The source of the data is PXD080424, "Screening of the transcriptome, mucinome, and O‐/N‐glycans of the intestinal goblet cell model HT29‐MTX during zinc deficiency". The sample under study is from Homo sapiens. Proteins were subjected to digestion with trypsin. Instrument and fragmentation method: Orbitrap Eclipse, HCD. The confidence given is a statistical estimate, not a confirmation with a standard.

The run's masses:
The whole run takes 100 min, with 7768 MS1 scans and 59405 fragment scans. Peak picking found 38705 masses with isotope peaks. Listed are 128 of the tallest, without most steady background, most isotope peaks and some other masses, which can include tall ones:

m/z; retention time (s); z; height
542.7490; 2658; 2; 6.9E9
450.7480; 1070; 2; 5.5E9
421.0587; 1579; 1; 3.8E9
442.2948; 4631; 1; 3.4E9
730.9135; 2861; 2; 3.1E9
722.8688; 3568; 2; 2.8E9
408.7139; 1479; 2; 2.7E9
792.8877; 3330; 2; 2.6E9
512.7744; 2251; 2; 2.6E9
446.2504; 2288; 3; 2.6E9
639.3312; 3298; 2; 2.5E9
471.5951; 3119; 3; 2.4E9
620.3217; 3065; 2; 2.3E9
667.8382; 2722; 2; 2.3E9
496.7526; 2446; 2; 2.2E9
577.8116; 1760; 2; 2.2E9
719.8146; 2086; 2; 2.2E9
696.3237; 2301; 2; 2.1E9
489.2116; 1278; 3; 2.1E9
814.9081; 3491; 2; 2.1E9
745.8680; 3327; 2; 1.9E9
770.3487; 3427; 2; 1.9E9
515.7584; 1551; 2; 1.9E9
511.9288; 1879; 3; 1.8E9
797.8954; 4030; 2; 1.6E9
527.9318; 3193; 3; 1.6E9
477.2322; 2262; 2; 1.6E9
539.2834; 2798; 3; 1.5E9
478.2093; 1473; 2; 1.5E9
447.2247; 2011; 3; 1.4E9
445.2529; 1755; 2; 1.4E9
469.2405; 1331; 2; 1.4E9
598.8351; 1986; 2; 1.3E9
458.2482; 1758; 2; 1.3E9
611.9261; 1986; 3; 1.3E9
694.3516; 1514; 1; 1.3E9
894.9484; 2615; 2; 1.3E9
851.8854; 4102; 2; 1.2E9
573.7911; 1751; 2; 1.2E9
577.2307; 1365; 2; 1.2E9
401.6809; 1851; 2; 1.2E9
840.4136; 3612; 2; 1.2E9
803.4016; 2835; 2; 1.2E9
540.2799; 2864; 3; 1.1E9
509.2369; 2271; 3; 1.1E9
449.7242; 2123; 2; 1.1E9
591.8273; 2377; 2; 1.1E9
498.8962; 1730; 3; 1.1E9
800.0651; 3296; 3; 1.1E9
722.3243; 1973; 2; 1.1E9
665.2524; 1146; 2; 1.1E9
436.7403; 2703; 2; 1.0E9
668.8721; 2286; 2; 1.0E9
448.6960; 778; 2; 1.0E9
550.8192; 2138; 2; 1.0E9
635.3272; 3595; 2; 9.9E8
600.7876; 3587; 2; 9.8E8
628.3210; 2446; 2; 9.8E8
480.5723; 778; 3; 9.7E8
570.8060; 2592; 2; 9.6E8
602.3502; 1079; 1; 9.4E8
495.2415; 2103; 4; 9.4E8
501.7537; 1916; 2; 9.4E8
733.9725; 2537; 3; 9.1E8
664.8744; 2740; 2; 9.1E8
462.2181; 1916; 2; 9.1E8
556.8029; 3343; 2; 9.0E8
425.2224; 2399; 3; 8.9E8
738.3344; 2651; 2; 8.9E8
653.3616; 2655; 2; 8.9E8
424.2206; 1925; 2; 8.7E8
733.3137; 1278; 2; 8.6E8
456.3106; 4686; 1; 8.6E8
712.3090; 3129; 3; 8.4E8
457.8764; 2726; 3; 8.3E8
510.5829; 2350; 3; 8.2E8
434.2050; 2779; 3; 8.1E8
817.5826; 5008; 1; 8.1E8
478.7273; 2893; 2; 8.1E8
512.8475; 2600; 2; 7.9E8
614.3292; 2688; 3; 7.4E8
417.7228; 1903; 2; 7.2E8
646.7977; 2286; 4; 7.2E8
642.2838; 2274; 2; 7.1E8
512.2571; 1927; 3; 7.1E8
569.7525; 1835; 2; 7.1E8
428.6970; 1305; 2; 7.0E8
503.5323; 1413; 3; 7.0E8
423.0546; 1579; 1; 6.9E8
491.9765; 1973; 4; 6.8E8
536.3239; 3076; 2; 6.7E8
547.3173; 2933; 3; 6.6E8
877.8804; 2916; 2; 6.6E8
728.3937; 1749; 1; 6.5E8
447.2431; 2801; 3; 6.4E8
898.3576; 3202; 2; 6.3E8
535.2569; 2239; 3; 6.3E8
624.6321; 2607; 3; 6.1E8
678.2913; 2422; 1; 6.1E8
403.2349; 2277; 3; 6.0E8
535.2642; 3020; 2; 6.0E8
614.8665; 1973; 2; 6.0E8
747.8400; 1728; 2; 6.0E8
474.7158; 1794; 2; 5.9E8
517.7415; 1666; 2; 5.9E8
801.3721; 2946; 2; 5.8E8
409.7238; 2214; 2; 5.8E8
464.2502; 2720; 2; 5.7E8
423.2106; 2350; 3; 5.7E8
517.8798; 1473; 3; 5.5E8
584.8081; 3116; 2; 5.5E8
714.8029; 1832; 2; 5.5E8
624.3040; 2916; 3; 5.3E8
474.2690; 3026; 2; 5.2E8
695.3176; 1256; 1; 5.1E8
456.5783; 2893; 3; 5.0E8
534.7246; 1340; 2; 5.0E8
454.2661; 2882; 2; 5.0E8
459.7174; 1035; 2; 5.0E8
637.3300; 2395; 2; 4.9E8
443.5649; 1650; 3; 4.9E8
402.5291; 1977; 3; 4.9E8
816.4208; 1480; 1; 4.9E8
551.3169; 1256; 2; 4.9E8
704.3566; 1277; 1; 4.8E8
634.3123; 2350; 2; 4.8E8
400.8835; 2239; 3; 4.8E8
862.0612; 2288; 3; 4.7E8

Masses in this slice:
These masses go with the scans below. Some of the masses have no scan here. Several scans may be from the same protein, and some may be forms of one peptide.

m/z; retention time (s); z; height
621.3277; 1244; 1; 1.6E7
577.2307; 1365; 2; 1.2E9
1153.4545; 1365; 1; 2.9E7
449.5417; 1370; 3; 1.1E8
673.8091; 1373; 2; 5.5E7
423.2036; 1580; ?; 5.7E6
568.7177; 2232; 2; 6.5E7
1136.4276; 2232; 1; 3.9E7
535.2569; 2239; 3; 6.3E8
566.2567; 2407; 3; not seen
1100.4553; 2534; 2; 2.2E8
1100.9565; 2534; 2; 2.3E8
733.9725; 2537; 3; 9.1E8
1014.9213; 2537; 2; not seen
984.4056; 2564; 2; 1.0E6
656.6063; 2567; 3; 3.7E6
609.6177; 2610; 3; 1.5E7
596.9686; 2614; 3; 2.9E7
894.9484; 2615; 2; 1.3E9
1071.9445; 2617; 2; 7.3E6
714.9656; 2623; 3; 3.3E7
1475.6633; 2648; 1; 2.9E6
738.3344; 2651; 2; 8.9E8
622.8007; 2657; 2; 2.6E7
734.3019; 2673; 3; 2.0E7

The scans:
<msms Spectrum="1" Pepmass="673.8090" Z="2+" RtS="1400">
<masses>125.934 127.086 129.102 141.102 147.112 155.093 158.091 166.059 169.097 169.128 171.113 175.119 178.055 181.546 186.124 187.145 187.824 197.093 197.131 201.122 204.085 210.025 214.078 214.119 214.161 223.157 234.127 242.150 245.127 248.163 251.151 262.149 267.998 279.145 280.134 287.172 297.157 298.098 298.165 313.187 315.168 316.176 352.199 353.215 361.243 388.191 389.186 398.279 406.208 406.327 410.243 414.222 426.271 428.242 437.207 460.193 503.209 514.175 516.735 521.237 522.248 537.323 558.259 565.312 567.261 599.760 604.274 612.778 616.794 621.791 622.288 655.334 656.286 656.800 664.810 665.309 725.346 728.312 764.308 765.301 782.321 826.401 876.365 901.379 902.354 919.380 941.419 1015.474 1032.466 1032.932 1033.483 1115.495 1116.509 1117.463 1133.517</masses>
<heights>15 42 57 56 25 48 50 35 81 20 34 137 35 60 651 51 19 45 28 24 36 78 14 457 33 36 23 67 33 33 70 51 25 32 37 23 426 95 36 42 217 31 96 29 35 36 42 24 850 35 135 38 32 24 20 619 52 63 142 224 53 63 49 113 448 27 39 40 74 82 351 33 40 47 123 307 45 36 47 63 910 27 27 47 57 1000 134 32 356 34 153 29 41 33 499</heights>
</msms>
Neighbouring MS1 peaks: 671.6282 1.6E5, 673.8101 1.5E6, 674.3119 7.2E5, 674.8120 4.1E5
First choice: NVTLHC(+57.02)TDGSSR
Confidence in the match: almost certain
What each peak is: 175.12 y1, 262.15 y2, 406.21 y4, 521.24 y5, 622.29 y6, 782.32 y7, 919.38 y8, 460.19 y8^2, 1032.47 y9, 516.74 y9^2, 1133.52 y10, 567.26 y10^2, 616.79 y11^2, 214.12 b2, 315.17 b3, 428.24 b4, 565.31 b5, 725.35 b6, 826.40 b7, 941.42 b8, 158.09 y1-NH3, 245.13 y2-NH3, 388.19 y4-H2O, 389.19 y4-NH3, 604.27 y6-H2O, 764.31 y7-H2O, 765.30 y7-NH3, 901.38 y8-H2O, 902.35 y8-NH3, 1115.50 y10-H2O, 558.26 y10-H2O^2, 197.09 b2-NH3, 297.16 b3-H2O, 410.24 b4-H2O, 186.12 a2, 287.17 a3, 537.32 a5, 664.81 parent-H2O^2, 665.31 parent-NH3^2, 223.16 int LH-CO, 251.15 int LH, 298.10 int HC(+57.02), 352.20 int TLH, 514.18 int HC(+57.02)TD

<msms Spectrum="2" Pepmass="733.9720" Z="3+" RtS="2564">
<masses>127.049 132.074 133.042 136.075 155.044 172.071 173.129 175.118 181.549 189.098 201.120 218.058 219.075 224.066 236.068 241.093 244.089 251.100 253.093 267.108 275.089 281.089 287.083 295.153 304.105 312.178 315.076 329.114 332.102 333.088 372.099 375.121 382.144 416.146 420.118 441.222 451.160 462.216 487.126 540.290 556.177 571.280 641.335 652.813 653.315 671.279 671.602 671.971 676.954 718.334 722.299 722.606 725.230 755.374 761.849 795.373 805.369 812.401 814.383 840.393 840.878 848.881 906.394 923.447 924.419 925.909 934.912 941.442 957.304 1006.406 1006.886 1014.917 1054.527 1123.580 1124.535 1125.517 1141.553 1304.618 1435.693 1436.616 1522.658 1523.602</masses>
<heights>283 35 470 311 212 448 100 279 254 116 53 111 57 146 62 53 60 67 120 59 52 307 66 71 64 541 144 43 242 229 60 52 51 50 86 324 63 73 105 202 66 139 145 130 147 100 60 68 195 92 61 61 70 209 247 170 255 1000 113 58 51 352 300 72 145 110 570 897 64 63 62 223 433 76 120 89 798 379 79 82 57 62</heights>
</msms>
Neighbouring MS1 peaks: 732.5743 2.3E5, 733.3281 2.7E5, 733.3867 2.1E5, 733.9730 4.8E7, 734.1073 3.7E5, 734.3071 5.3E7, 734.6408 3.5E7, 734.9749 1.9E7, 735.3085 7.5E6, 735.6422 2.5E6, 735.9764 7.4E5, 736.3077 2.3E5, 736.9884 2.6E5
First choice: GNC(+57.02)GDSSSMYSLEGNTVEHR
Confidence in the match: almost certain
What each peak is: 175.12 y1, 312.18 y2, 441.22 y3, 540.29 y4, 641.34 y5, 755.37 y6, 812.40 y7, 941.44 y8, 1054.53 y9, 1141.55 y10, 571.28 y10^2, 1304.62 y11, 652.81 y11^2, 718.33 y12^2, 761.85 y13^2, 805.37 y14^2, 848.88 y15^2, 906.39 y16^2, 934.91 y17^2, 1014.92 y18^2, 676.95 y18^3, 172.07 b2, 332.10 b3, 295.15 y2-NH3, 795.37 y7-NH3, 924.42 y8-NH3, 462.22 y8-H2O^2, 1124.54 y10-NH3, 925.91 y17-H2O^2, 1006.41 y18-NH3^2, 155.04 b2-NH3, 315.08 b3-NH3, 372.10 b4-NH3, 487.13 b5-NH3, 304.11 a3, 218.06 int C(+57.02)G, 251.10 int YS, 267.11 int EH, 333.09 int C(+57.02)GD, 382.14 int SMY, 420.12 int C(+57.02)GDS, 133.04 imm. C(cam), 136.08 imm. Y, 653.32 y11^2+i

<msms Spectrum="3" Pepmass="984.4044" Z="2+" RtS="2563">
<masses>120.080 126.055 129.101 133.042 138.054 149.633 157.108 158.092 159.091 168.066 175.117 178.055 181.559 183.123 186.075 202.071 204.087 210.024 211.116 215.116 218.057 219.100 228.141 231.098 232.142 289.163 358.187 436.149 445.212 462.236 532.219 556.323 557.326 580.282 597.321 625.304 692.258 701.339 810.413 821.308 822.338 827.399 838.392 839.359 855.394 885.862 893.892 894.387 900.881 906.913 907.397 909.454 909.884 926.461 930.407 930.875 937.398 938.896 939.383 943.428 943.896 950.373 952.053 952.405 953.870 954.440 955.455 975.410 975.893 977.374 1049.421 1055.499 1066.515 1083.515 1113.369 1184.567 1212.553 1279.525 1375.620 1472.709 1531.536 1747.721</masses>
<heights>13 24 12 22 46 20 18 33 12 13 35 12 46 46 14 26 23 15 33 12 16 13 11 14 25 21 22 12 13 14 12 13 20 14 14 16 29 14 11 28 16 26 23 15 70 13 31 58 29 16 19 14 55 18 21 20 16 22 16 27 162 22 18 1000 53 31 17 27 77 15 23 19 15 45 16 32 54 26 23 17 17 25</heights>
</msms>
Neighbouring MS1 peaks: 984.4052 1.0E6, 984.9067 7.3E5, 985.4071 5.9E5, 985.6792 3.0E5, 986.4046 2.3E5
First choice: RAFSYTEVEEC(+57.02)GC(+57.02)M(+15.99)GR
Confidence in the match: highly likely
What each peak is: 175.12 y1, 232.14 y2, 228.14 b2, 462.24 b4, 625.30 b5, 855.39 b7, 1083.52 b9, 1212.55 b10, 157.11 y1-H2O, 158.09 y1-NH3, 215.12 y2-NH3, 692.26 y6-CH4SO, 211.12 b2-NH3, 358.19 b3-NH3, 445.21 b4-NH3, 827.40 a7, 952.41 parent-CH4SO^2, 975.41 parent-H2O^2, 975.89 parent-NH3^2, 120.08 imm. F, 133.04 imm. C(cam)

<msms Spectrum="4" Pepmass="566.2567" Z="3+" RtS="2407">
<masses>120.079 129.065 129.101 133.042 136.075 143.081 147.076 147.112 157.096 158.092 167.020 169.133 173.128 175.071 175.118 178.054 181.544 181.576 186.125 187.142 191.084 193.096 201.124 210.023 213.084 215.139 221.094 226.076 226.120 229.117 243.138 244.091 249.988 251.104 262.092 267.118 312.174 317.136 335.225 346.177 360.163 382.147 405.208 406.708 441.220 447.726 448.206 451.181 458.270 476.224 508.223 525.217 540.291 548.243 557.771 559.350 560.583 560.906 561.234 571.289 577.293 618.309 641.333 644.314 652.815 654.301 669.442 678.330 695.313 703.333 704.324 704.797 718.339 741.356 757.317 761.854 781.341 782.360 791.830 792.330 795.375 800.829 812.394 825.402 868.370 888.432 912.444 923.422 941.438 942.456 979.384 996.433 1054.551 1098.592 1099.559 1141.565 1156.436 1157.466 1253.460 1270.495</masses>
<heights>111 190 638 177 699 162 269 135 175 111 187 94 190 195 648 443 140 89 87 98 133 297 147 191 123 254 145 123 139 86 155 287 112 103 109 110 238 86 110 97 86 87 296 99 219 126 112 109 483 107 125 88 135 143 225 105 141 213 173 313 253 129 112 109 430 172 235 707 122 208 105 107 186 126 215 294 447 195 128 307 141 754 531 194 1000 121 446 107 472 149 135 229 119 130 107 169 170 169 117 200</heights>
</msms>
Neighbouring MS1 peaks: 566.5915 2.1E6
Compared with scan 2, this peptide measures about 503.15 Da lighter. Recurring here: scan 2's y5, y7, y8, y10, y10^2, y11^2, y12^2 and y13^2.
First choice: SSSMYSLEGNTVEHR
Confidence in the match: almost certain
What each peak is: 175.12 y1, 312.17 y2, 441.22 y3, 540.29 y4, 641.33 y5, 812.39 y7, 406.71 y7^2, 941.44 y8, 1141.57 y10, 571.29 y10^2, 652.82 y11^2, 718.34 y12^2, 761.85 y13^2, 175.07 b2, 1157.47 b11, 158.09 y1-NH3, 795.38 y7-NH3, 923.42 y8-H2O, 644.31 y11-NH3^2, 244.09 b3-H2O, 147.08 a2, 560.58 parent-NH3^3, 136.08 imm. Y

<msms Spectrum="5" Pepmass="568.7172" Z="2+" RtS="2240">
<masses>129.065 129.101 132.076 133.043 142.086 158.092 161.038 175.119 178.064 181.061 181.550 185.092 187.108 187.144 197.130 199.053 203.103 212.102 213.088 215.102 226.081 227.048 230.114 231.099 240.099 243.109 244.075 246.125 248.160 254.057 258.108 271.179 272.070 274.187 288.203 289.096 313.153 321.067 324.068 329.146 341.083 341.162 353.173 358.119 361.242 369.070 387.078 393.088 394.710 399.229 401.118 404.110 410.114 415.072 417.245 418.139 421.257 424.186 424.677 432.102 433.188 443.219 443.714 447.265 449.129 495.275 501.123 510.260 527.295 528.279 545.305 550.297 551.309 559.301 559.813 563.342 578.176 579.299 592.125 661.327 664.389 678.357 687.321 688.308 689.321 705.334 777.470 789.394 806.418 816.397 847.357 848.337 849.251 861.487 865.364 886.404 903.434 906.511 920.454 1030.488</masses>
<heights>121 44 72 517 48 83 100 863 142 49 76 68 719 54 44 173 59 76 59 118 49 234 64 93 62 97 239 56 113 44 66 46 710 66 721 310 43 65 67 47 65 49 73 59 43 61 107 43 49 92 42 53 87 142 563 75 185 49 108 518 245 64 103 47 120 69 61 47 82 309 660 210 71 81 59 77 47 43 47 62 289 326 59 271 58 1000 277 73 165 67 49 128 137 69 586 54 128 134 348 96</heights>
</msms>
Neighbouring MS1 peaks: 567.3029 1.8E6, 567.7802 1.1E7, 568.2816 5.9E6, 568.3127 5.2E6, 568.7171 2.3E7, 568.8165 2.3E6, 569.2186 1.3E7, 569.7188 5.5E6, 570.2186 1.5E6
First choice: C(+57.02)Q(-17.03)C(+57.02)C(+57.02)QELR
Confidence in the match: highly likely
What each peak is: 175.12 y1, 288.20 y2, 417.25 y3, 545.31 y4, 705.33 y5, 353.17 y5^2, 865.36 y6, 433.19 y6^2, 272.07 b2, 432.10 b3, 592.13 b4, 158.09 y1-NH3, 271.18 y2-NH3, 527.30 y4-H2O, 528.28 y4-NH3, 687.32 y5-H2O, 688.31 y5-NH3, 847.36 y6-H2O, 848.34 y6-NH3, 424.19 y6-H2O^2, 424.68 y6-NH3^2, 254.06 b2-H2O, 415.07 b3-NH3, 133.04 a1, 244.08 a2, 404.11 a3, 230.11 int QE-CO, 240.10 int QE-H2O, 258.11 int QE, 289.10 int C(+57.02)Q, 321.07 int C(+57.02)C(+57.02), 418.14 int C(+57.02)QE, 449.13 int C(+57.02)C(+57.02)Q

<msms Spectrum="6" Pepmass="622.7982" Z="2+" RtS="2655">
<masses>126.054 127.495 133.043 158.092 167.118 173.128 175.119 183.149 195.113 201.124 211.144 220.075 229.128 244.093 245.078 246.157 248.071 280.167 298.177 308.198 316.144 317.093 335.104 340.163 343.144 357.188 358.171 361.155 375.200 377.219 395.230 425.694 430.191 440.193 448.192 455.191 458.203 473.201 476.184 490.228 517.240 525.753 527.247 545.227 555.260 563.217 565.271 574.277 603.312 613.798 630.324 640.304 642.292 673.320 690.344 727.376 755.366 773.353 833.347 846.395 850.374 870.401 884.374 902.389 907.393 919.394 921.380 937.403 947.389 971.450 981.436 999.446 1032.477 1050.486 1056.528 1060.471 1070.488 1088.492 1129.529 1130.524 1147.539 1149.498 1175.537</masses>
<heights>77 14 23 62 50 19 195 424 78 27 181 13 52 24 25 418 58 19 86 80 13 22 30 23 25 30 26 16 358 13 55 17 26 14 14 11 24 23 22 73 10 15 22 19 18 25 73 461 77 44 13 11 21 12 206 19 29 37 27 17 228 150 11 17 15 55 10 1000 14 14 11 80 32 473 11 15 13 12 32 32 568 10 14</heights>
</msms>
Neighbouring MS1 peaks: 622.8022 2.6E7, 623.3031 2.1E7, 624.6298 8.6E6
First choice: PPLSC(+57.02)SLDEAR
Confidence in the match: almost certain
What each peak is: 175.12 y1, 246.16 y2, 375.20 y3, 490.23 y4, 603.31 y5, 690.34 y6, 850.37 y7, 425.69 y7^2, 937.40 y8, 1050.49 y9, 525.75 y9^2, 1147.54 y10, 574.28 y10^2, 195.11 b2, 308.20 b3, 395.23 b4, 555.26 b5, 642.29 b6, 755.37 b7, 870.40 b8, 999.45 b9, 1070.49 b10, 158.09 y1-NH3, 229.13 y2-NH3, 357.19 y3-H2O, 358.17 y3-NH3, 473.20 y4-NH3, 673.32 y6-NH3, 833.35 y7-NH3, 919.39 y8-H2O, 1032.48 y9-H2O, 517.24 y9-NH3^2, 1129.53 y10-H2O, 1130.52 y10-NH3, 565.27 y10-H2O^2, 377.22 b4-H2O, 981.44 b9-H2O, 167.12 a2, 971.45 a9, 613.80 parent-H2O^2, 173.13 int LS-CO, 183.15 int PL-CO, 201.12 int LS, 211.14 int PL, 220.08 int SC(+57.02)-CO, 245.08 int DE, 248.07 int SC(+57.02), 280.17 int PLS-H2O, 298.18 int PLS, 317.09 int SC(+57.02)S-H2O, 335.10 int SC(+57.02)S, 343.14 int LSC(+57.02)-H2O, 361.16 int LSC(+57.02), 476.18 int C(+57.02)SLD, 133.04 imm. C(cam)

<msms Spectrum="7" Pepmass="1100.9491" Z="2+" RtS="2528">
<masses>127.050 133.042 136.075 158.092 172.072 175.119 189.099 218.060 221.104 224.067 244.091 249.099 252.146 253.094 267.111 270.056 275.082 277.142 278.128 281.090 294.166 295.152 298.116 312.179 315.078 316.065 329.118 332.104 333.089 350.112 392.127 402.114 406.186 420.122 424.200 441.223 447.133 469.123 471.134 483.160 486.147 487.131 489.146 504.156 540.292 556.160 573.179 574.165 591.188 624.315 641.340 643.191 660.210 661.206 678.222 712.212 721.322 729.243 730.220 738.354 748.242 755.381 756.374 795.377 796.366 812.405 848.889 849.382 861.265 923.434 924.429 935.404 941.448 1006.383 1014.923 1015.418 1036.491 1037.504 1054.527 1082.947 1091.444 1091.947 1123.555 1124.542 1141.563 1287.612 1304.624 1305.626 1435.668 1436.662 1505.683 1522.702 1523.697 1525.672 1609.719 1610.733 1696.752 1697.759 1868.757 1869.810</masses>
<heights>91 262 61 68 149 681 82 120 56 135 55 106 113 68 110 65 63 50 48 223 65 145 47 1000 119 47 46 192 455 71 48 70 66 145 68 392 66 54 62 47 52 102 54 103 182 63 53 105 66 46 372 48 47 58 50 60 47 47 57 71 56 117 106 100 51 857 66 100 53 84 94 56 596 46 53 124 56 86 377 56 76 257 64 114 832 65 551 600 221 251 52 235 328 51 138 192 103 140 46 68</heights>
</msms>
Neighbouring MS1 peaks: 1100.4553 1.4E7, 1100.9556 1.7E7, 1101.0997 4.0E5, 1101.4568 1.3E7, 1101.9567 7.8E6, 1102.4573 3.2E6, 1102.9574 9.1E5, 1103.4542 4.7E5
First choice: no confident match

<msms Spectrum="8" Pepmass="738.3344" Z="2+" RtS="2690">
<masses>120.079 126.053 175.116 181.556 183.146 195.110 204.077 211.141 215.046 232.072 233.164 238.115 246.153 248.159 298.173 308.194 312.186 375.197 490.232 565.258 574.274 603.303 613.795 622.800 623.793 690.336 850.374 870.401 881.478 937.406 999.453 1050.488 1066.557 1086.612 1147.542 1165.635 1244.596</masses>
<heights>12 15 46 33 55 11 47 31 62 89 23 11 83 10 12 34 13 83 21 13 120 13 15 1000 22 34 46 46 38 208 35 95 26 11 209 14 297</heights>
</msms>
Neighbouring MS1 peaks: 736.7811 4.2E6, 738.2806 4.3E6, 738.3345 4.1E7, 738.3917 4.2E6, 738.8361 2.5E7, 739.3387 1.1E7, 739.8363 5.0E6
Compared with scan 6, this peptide measures about 231.07 Da heavier. Shared peaks include scan 6's y4, y5, y6, y7, y8, y9, y10 and y10^2.
First choice: AC(+57.02)PPLSC(+57.02)SLDEAR
Confidence in the match: almost certain
What each peak is: 175.12 y1, 246.15 y2, 375.20 y3, 490.23 y4, 603.30 y5, 690.34 y6, 850.37 y7, 937.41 y8, 1050.49 y9, 1147.54 y10, 574.27 y10^2, 1244.60 y11, 622.80 y11^2, 232.07 b2, 565.26 y10-H2O^2, 613.80 y11-H2O^2, 204.08 a2, 308.19 int PPL

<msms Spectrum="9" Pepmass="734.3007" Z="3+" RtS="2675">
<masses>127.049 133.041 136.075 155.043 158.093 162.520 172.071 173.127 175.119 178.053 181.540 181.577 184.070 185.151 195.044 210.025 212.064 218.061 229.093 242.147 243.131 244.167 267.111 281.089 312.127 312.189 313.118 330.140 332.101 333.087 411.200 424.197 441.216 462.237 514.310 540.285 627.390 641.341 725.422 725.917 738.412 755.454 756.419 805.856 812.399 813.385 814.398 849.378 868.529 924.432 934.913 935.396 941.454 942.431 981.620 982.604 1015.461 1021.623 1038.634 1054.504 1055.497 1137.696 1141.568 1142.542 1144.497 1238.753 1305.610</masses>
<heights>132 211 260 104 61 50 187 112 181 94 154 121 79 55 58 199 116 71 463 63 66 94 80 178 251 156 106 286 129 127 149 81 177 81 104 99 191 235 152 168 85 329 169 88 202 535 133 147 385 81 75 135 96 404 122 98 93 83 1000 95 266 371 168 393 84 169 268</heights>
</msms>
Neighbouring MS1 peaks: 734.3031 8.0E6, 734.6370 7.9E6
Compared with scan 2, the neutral mass is about 0.99 Da heavier. Recurring here: scan 2's b2, b3, y1, y3, y4 and y5. Moved by the same mass: scan 2's y7 to 813.39, y8 to 942.43, y9 to 1055.50, y10 to 1142.54, y11 to 1305.61.
First choice: GNC(+57.02)GDSSSMYSLEGN(+0.98)TVEHR
Confidence in the match: highly likely
What each peak is: 175.12 y1, 441.22 y3, 540.29 y4, 641.34 y5, 813.39 y7, 942.43 y8, 1055.50 y9, 1142.54 y10, 1305.61 y11, 805.86 y14^2, 849.38 y15^2, 935.40 y17^2, 172.07 b2, 332.10 b3, 158.09 y1-NH3, 424.20 y3-NH3, 924.43 y8-H2O, 155.04 b2-NH3, 333.09 int C(+57.02)GD, 133.04 imm. C(cam), 136.08 imm. Y

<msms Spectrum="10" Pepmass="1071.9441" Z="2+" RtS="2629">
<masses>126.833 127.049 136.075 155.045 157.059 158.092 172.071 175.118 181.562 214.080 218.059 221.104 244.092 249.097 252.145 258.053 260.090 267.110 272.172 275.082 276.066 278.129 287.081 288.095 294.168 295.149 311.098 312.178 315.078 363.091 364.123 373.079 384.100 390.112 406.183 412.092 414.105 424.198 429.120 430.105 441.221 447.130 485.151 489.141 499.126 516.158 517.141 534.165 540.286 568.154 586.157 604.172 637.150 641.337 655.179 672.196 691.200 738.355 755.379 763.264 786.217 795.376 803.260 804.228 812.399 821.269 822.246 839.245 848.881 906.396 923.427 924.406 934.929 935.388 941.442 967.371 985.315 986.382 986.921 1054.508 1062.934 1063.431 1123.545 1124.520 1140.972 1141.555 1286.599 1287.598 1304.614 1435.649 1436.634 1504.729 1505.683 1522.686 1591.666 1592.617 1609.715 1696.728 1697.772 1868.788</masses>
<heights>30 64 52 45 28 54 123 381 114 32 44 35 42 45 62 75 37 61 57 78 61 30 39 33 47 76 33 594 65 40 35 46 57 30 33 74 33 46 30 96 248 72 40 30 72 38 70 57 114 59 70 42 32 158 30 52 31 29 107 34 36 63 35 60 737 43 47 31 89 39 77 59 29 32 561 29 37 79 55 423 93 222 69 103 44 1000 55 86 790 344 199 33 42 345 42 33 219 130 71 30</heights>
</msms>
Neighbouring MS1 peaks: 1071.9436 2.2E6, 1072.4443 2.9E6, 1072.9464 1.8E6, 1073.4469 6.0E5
Against scan 2, this peptide measures about 57.02 Da lighter. The peaks in common include that scan's y6, y7, y8, y9, y10, y11, y15^2 and y16^2. Shifted by that mass: scan 2's b3 to 275.08.
First choice: GNCGDSSSMYSLEGNTVEHR
Confidence in the match: almost certain
What each peak is: 175.12 y1, 312.18 y2, 441.22 y3, 540.29 y4, 641.34 y5, 755.38 y6, 812.40 y7, 941.44 y8, 1054.51 y9, 1141.56 y10, 1304.61 y11, 1435.65 y12, 1522.69 y13, 1609.72 y14, 1696.73 y15, 848.88 y15^2, 906.40 y16^2, 1868.79 y17, 172.07 b2, 275.08 b3, 447.13 b5, 534.17 b6, 158.09 y1-NH3, 294.17 y2-H2O, 295.15 y2-NH3, 424.20 y3-NH3, 738.36 y6-NH3, 795.38 y7-NH3, 923.43 y8-H2O, 924.41 y8-NH3, 1123.55 y10-H2O, 1124.52 y10-NH3, 1286.60 y11-H2O, 1287.60 y11-NH3, 1505.68 y13-NH3, 155.05 b2-NH3, 258.05 b3-NH3, 315.08 b4-NH3, 429.12 b5-H2O, 430.11 b5-NH3, 516.16 b6-H2O, 517.14 b6-NH3, 604.17 b7-NH3, 691.20 b8-NH3, 821.27 b9-H2O, 822.25 b9-NH3, 985.32 b10-NH3, 1062.93 parent-H2O^2, 1063.43 parent-NH3^2, 218.06 int NC, 249.10 int EH-H2O, 267.11 int EH, 276.07 int CGD, 136.08 imm. Y

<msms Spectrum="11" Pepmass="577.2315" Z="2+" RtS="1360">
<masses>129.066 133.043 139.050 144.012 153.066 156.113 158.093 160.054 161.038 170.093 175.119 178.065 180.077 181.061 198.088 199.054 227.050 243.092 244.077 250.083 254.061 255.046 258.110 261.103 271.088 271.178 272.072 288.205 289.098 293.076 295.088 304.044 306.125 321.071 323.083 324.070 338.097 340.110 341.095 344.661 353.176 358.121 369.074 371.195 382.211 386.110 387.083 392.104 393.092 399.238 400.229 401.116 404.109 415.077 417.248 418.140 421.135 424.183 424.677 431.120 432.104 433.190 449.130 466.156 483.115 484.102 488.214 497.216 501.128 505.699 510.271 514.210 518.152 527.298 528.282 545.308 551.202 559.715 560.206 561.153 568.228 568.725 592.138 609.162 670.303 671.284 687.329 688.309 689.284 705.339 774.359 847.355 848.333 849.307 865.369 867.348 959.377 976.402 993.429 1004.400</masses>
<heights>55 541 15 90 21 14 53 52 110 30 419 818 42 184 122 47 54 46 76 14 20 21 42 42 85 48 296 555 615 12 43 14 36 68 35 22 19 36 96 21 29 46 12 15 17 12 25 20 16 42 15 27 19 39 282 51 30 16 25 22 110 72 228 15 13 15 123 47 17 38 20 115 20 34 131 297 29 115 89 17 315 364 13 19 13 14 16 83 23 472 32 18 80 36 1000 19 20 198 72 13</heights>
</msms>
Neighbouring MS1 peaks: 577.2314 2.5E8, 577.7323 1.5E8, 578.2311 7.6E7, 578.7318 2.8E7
Relative to scan 5, the neutral mass is about 17.03 Da heavier. Recurring here: that scan's y1, y2, y3, y4, y5, y5^2, y6 and y6^2. Moved by the same mass: that scan's b2 to 289.10, b3 to 449.13, b4 to 609.16.
First choice: C(+57.02)QC(+57.02)C(+57.02)QELR
Confidence in the match: almost certain
What each peak is: 175.12 y1, 288.21 y2, 417.25 y3, 545.31 y4, 705.34 y5, 353.18 y5^2, 865.37 y6, 433.19 y6^2, 993.43 y7, 497.22 y7^2, 289.10 b2, 449.13 b3, 609.16 b4, 158.09 y1-NH3, 271.18 y2-NH3, 399.24 y3-H2O, 527.30 y4-H2O, 528.28 y4-NH3, 687.33 y5-H2O, 688.31 y5-NH3, 344.66 y5-NH3^2, 847.36 y6-H2O, 424.18 y6-H2O^2, 424.68 y6-NH3^2, 976.40 y7-NH3, 488.21 y7-H2O^2, 271.09 b2-H2O, 272.07 b2-NH3, 431.12 b3-H2O, 432.10 b3-NH3, 592.14 b4-NH3, 133.04 a1, 261.10 a2, 421.14 a3, 568.23 parent-H2O^2, 568.73 parent-NH3^2, 258.11 int QE, 293.08 int C(+57.02)C(+57.02)-CO, 321.07 int C(+57.02)C(+57.02), 371.20 int QEL, 418.14 int C(+57.02)QE

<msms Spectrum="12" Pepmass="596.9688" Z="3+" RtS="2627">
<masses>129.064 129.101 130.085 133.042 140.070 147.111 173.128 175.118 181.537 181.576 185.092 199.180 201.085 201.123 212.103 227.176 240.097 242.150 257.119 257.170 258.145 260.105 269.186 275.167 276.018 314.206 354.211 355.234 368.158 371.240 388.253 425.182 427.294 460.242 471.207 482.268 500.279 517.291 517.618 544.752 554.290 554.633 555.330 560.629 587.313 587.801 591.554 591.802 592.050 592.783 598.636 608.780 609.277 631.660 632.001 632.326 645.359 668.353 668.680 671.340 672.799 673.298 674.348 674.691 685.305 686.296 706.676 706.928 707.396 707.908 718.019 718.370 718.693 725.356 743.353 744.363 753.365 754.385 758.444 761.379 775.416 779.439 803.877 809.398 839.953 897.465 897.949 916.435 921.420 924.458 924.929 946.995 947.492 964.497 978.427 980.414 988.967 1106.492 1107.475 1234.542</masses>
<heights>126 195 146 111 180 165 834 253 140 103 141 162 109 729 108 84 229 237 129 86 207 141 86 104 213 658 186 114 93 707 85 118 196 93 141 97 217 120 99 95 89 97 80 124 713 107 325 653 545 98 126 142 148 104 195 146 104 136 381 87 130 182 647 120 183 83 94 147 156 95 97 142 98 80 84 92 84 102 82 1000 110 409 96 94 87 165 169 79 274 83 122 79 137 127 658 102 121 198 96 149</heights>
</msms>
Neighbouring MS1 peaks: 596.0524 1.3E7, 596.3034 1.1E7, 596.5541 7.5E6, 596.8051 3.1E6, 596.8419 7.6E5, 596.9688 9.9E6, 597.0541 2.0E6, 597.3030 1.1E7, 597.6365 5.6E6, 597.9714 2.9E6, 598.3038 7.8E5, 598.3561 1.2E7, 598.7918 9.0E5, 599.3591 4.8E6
First choice: SLIIQQQGC(+57.02)SSSEPVR
Confidence in the match: almost certain
What each peak is: 175.12 y1, 371.24 y3, 500.28 y4, 587.31 y5, 674.35 y6, 761.38 y7, 921.42 y8, 978.43 y9, 1106.49 y10, 1234.54 y11, 201.12 b2, 314.21 b3, 427.29 b4, 354.21 y3-NH3, 482.27 y4-H2O, 744.36 y7-NH3, 544.75 y10-H2O^2, 608.78 y11-H2O^2, 672.80 y12-H2O^2, 673.30 y12-NH3^2, 173.13 a2, 199.18 int LI-CO, 227.18 int LI, 242.15 int IQ, 355.23 int IIQ, 133.04 imm. C(cam), 609.28 y11-H2O^2+i

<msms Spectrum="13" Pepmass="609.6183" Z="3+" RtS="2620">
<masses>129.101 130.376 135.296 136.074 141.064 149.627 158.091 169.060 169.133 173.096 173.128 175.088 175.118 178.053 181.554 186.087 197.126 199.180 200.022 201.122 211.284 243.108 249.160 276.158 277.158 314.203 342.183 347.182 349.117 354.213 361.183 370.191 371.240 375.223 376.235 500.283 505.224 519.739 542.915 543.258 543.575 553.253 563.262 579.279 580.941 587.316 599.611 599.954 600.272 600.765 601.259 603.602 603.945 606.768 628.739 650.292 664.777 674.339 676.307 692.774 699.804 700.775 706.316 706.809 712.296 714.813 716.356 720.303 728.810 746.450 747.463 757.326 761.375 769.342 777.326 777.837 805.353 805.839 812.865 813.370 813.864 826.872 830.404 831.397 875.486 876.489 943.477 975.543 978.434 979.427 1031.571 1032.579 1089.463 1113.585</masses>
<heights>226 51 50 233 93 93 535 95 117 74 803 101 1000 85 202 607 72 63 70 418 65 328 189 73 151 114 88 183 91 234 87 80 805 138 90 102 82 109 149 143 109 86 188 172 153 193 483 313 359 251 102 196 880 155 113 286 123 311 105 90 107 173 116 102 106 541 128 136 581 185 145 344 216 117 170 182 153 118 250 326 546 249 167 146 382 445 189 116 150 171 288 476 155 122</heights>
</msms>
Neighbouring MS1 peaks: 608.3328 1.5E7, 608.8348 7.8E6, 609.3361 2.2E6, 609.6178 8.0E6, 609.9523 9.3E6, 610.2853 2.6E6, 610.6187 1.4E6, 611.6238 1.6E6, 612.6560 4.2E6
First choice: no confident match

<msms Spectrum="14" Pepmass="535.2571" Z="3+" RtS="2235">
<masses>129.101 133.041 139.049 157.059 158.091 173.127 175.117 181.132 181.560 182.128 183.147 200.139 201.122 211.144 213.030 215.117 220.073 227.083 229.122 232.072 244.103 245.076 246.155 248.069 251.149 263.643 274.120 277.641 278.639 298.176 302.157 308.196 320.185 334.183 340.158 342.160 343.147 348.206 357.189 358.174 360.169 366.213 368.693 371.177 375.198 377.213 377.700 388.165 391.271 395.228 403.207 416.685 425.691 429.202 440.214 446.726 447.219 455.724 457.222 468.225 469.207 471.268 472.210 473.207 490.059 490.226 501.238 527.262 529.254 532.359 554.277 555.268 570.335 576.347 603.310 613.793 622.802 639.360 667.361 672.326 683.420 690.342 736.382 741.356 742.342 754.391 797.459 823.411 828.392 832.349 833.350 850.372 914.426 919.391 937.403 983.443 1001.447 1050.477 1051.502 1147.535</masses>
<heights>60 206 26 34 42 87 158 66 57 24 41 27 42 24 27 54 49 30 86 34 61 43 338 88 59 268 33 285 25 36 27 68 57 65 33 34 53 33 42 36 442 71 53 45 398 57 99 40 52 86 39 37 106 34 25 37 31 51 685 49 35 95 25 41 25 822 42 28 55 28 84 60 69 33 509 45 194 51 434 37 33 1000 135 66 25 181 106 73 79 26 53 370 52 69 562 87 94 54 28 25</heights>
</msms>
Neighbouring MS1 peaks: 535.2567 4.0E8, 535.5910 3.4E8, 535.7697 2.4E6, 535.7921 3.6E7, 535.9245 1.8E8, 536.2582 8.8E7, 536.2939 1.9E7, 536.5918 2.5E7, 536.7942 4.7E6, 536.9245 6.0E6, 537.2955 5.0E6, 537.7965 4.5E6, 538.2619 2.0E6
Compared with scan 8, the neutral mass is about 128.10 Da heavier. Shared peaks include scan 8's y4, y5, y6, y7, y8, y9, y10 and y11^2. Moved by the same mass: that scan's b2 to 360.17 (b3 here).
First choice: KAC(+57.02)PPLSC(+57.02)SLDEAR
Confidence in the match: almost certain
What each peak is: 175.12 y1, 246.16 y2, 375.20 y3, 490.23 y4, 603.31 y5, 302.16 y5^2, 690.34 y6, 850.37 y7, 425.69 y7^2, 937.40 y8, 469.21 y8^2, 1050.48 y9, 1147.54 y10, 622.80 y11^2, 200.14 b2, 360.17 b3, 457.22 b4, 554.28 b5, 277.64 b5^2, 667.36 b6, 334.18 b6^2, 754.39 b7, 377.70 b7^2, 914.43 b8, 1001.45 b9, 501.24 b9^2, 158.09 y1-NH3, 357.19 y3-H2O, 358.17 y3-NH3, 472.21 y4-H2O, 473.21 y4-NH3, 672.33 y6-H2O, 832.35 y7-H2O, 833.35 y7-NH3, 416.69 y7-H2O^2, 919.39 y8-H2O, 613.79 y11-H2O^2, 182.13 b2-H2O, 342.16 b3-H2O, 343.15 b3-NH3, 736.38 b7-H2O, 368.69 b7-H2O^2, 983.44 b9-H2O, 639.36 a6, 529.25 parent-H2O^3, 173.13 int LS-CO, 183.15 int PL-CO, 201.12 int LS, 211.14 int PL, 220.07 int SC(+57.02)-CO, 245.08 int DE, 248.07 int SC(+57.02), 298.18 int PLS, 308.20 int PPL, 395.23 int PPLS, 468.23 int C(+57.02)PPL, 133.04 imm. C(cam)

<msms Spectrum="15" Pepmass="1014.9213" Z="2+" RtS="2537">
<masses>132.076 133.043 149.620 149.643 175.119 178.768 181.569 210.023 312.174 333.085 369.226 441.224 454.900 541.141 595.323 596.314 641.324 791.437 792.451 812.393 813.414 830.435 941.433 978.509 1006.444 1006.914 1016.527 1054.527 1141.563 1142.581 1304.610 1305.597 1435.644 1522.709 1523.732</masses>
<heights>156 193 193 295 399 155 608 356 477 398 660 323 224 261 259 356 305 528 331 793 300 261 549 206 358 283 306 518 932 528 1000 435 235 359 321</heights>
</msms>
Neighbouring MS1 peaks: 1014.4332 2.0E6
Against scan 10, the neutral mass is about 114.05 Da lighter. Recurring here: scan 10's y5, y7, y8, y9, y10, y11, y12 and y13. Moved by the same mass: scan 10's b5 to 333.09 (b3 here).
First choice: C(+57.02)GDSSSMYSLEGNTVEHR
Confidence in the match: almost certain
What each peak is: 175.12 y1, 312.17 y2, 441.22 y3, 641.32 y5, 812.39 y7, 941.43 y8, 1054.53 y9, 1141.56 y10, 1304.61 y11, 1435.64 y12, 1522.71 y13, 333.09 b3, 133.04 a1

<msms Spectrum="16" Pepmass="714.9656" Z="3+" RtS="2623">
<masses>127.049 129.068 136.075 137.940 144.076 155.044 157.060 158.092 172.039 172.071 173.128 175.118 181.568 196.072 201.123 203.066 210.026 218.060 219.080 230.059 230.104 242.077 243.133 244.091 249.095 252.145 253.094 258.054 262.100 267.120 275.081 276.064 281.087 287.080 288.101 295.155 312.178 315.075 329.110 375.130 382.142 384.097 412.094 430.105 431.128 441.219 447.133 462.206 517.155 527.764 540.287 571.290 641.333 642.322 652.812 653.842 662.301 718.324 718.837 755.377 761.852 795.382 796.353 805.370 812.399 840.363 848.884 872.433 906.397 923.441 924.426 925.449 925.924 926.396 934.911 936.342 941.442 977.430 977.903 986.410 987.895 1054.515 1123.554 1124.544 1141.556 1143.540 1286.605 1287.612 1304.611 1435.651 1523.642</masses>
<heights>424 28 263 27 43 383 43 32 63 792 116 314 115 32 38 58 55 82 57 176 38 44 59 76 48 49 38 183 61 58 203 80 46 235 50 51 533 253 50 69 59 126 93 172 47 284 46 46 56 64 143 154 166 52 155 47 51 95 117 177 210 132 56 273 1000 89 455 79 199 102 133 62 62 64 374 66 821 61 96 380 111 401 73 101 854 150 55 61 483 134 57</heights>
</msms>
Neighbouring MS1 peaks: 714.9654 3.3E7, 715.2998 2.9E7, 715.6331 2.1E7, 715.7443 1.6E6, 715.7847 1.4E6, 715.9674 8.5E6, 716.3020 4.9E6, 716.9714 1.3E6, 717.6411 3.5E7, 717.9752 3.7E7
The same neutral mass as scan 10, in a different charge state and at about the same time. A modification may sit on another residue here, which would move the fragments between the two sites. Shared peaks include scan 10's y7, y8, y9, y10, y11, y12, y15^2 and y16^2.
First choice: NC(+57.02)GDSSSMYSLEGNTVEHR
Confidence in the match: almost certain
What each peak is: 175.12 y1, 312.18 y2, 441.22 y3, 540.29 y4, 641.33 y5, 755.38 y6, 812.40 y7, 941.44 y8, 1054.52 y9, 527.76 y9^2, 1141.56 y10, 571.29 y10^2, 1304.61 y11, 652.81 y11^2, 1435.65 y12, 718.32 y12^2, 761.85 y13^2, 805.37 y14^2, 848.88 y15^2, 906.40 y16^2, 934.91 y17^2, 275.08 b2, 447.13 b4, 158.09 y1-NH3, 295.16 y2-NH3, 795.38 y7-NH3, 923.44 y8-H2O, 924.43 y8-NH3, 1123.55 y10-H2O, 1124.54 y10-NH3, 1286.61 y11-H2O, 1287.61 y11-NH3, 796.35 y14-H2O^2, 840.36 y15-NH3^2, 926.40 y17-NH3^2, 258.05 b2-NH3, 315.08 b3-NH3, 430.11 b4-NH3, 144.08 int GN-CO, 172.07 int GN, 173.13 int SL-CO, 201.12 int SL, 203.07 int DS, 218.06 int C(+57.02)G, 219.08 int SM, 243.13 int LE, 244.09 int SSS-H2O, 262.10 int SSS, 382.14 int SMY, 136.08 imm. Y

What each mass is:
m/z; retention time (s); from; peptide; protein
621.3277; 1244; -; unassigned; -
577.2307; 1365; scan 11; C(+57.02)QC(+57.02)C(+57.02)QELR; MUC5AC
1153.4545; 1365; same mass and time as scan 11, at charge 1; C(+57.02)QC(+57.02)C(+57.02)QELR; MUC5AC
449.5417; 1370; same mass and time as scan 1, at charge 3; NVTLHC(+57.02)TDGSSR; MUC5AC
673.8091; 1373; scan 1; NVTLHC(+57.02)TDGSSR; MUC5AC
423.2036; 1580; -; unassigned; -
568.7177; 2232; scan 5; C(+57.02)Q(-17.03)C(+57.02)C(+57.02)QELR; MUC5AC
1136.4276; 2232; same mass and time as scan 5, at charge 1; C(+57.02)Q(-17.03)C(+57.02)C(+57.02)QELR; MUC5AC
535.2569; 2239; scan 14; KAC(+57.02)PPLSC(+57.02)SLDEAR; MUC5AC
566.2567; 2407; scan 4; SSSMYSLEGNTVEHR; MUC5AC
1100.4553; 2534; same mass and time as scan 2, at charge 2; GNC(+57.02)GDSSSMYSLEGNTVEHR; MUC5AC
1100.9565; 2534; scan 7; unassigned; -
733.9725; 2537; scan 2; GNC(+57.02)GDSSSMYSLEGNTVEHR; MUC5AC
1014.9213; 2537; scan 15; C(+57.02)GDSSSMYSLEGNTVEHR; MUC5AC
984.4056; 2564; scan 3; RAFSYTEVEEC(+57.02)GC(+57.02)M(+15.99)GR; MUC5AC
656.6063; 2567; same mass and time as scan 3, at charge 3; RAFSYTEVEEC(+57.02)GC(+57.02)M(+15.99)GR; MUC5AC
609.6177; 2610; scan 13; unassigned; -
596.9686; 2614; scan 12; SLIIQQQGC(+57.02)SSSEPVR; MUC5AC
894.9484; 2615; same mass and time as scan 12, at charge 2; SLIIQQQGC(+57.02)SSSEPVR; MUC5AC
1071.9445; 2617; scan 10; GNCGDSSSMYSLEGNTVEHR; MUC5AC
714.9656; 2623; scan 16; NC(+57.02)GDSSSMYSLEGNTVEHR; MUC5AC
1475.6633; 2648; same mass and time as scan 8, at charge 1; AC(+57.02)PPLSC(+57.02)SLDEAR; MUC5AC
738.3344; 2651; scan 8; AC(+57.02)PPLSC(+57.02)SLDEAR; MUC5AC
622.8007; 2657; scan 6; PPLSC(+57.02)SLDEAR; MUC5AC
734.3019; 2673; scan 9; GNC(+57.02)GDSSSMYSLEGN(+0.98)TVEHR; MUC5AC

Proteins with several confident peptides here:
- Scans 1, 2, 3, 4, 5, 6, 8, 9, 10, 11, 12, 14, 15 and 16: 11 peptides of Mucin-5AC (MUC5AC, P98088). These scans cover residues 5496-5509, 5538-5553, 5559-5586 and 5591-5617 of its 5654 residues.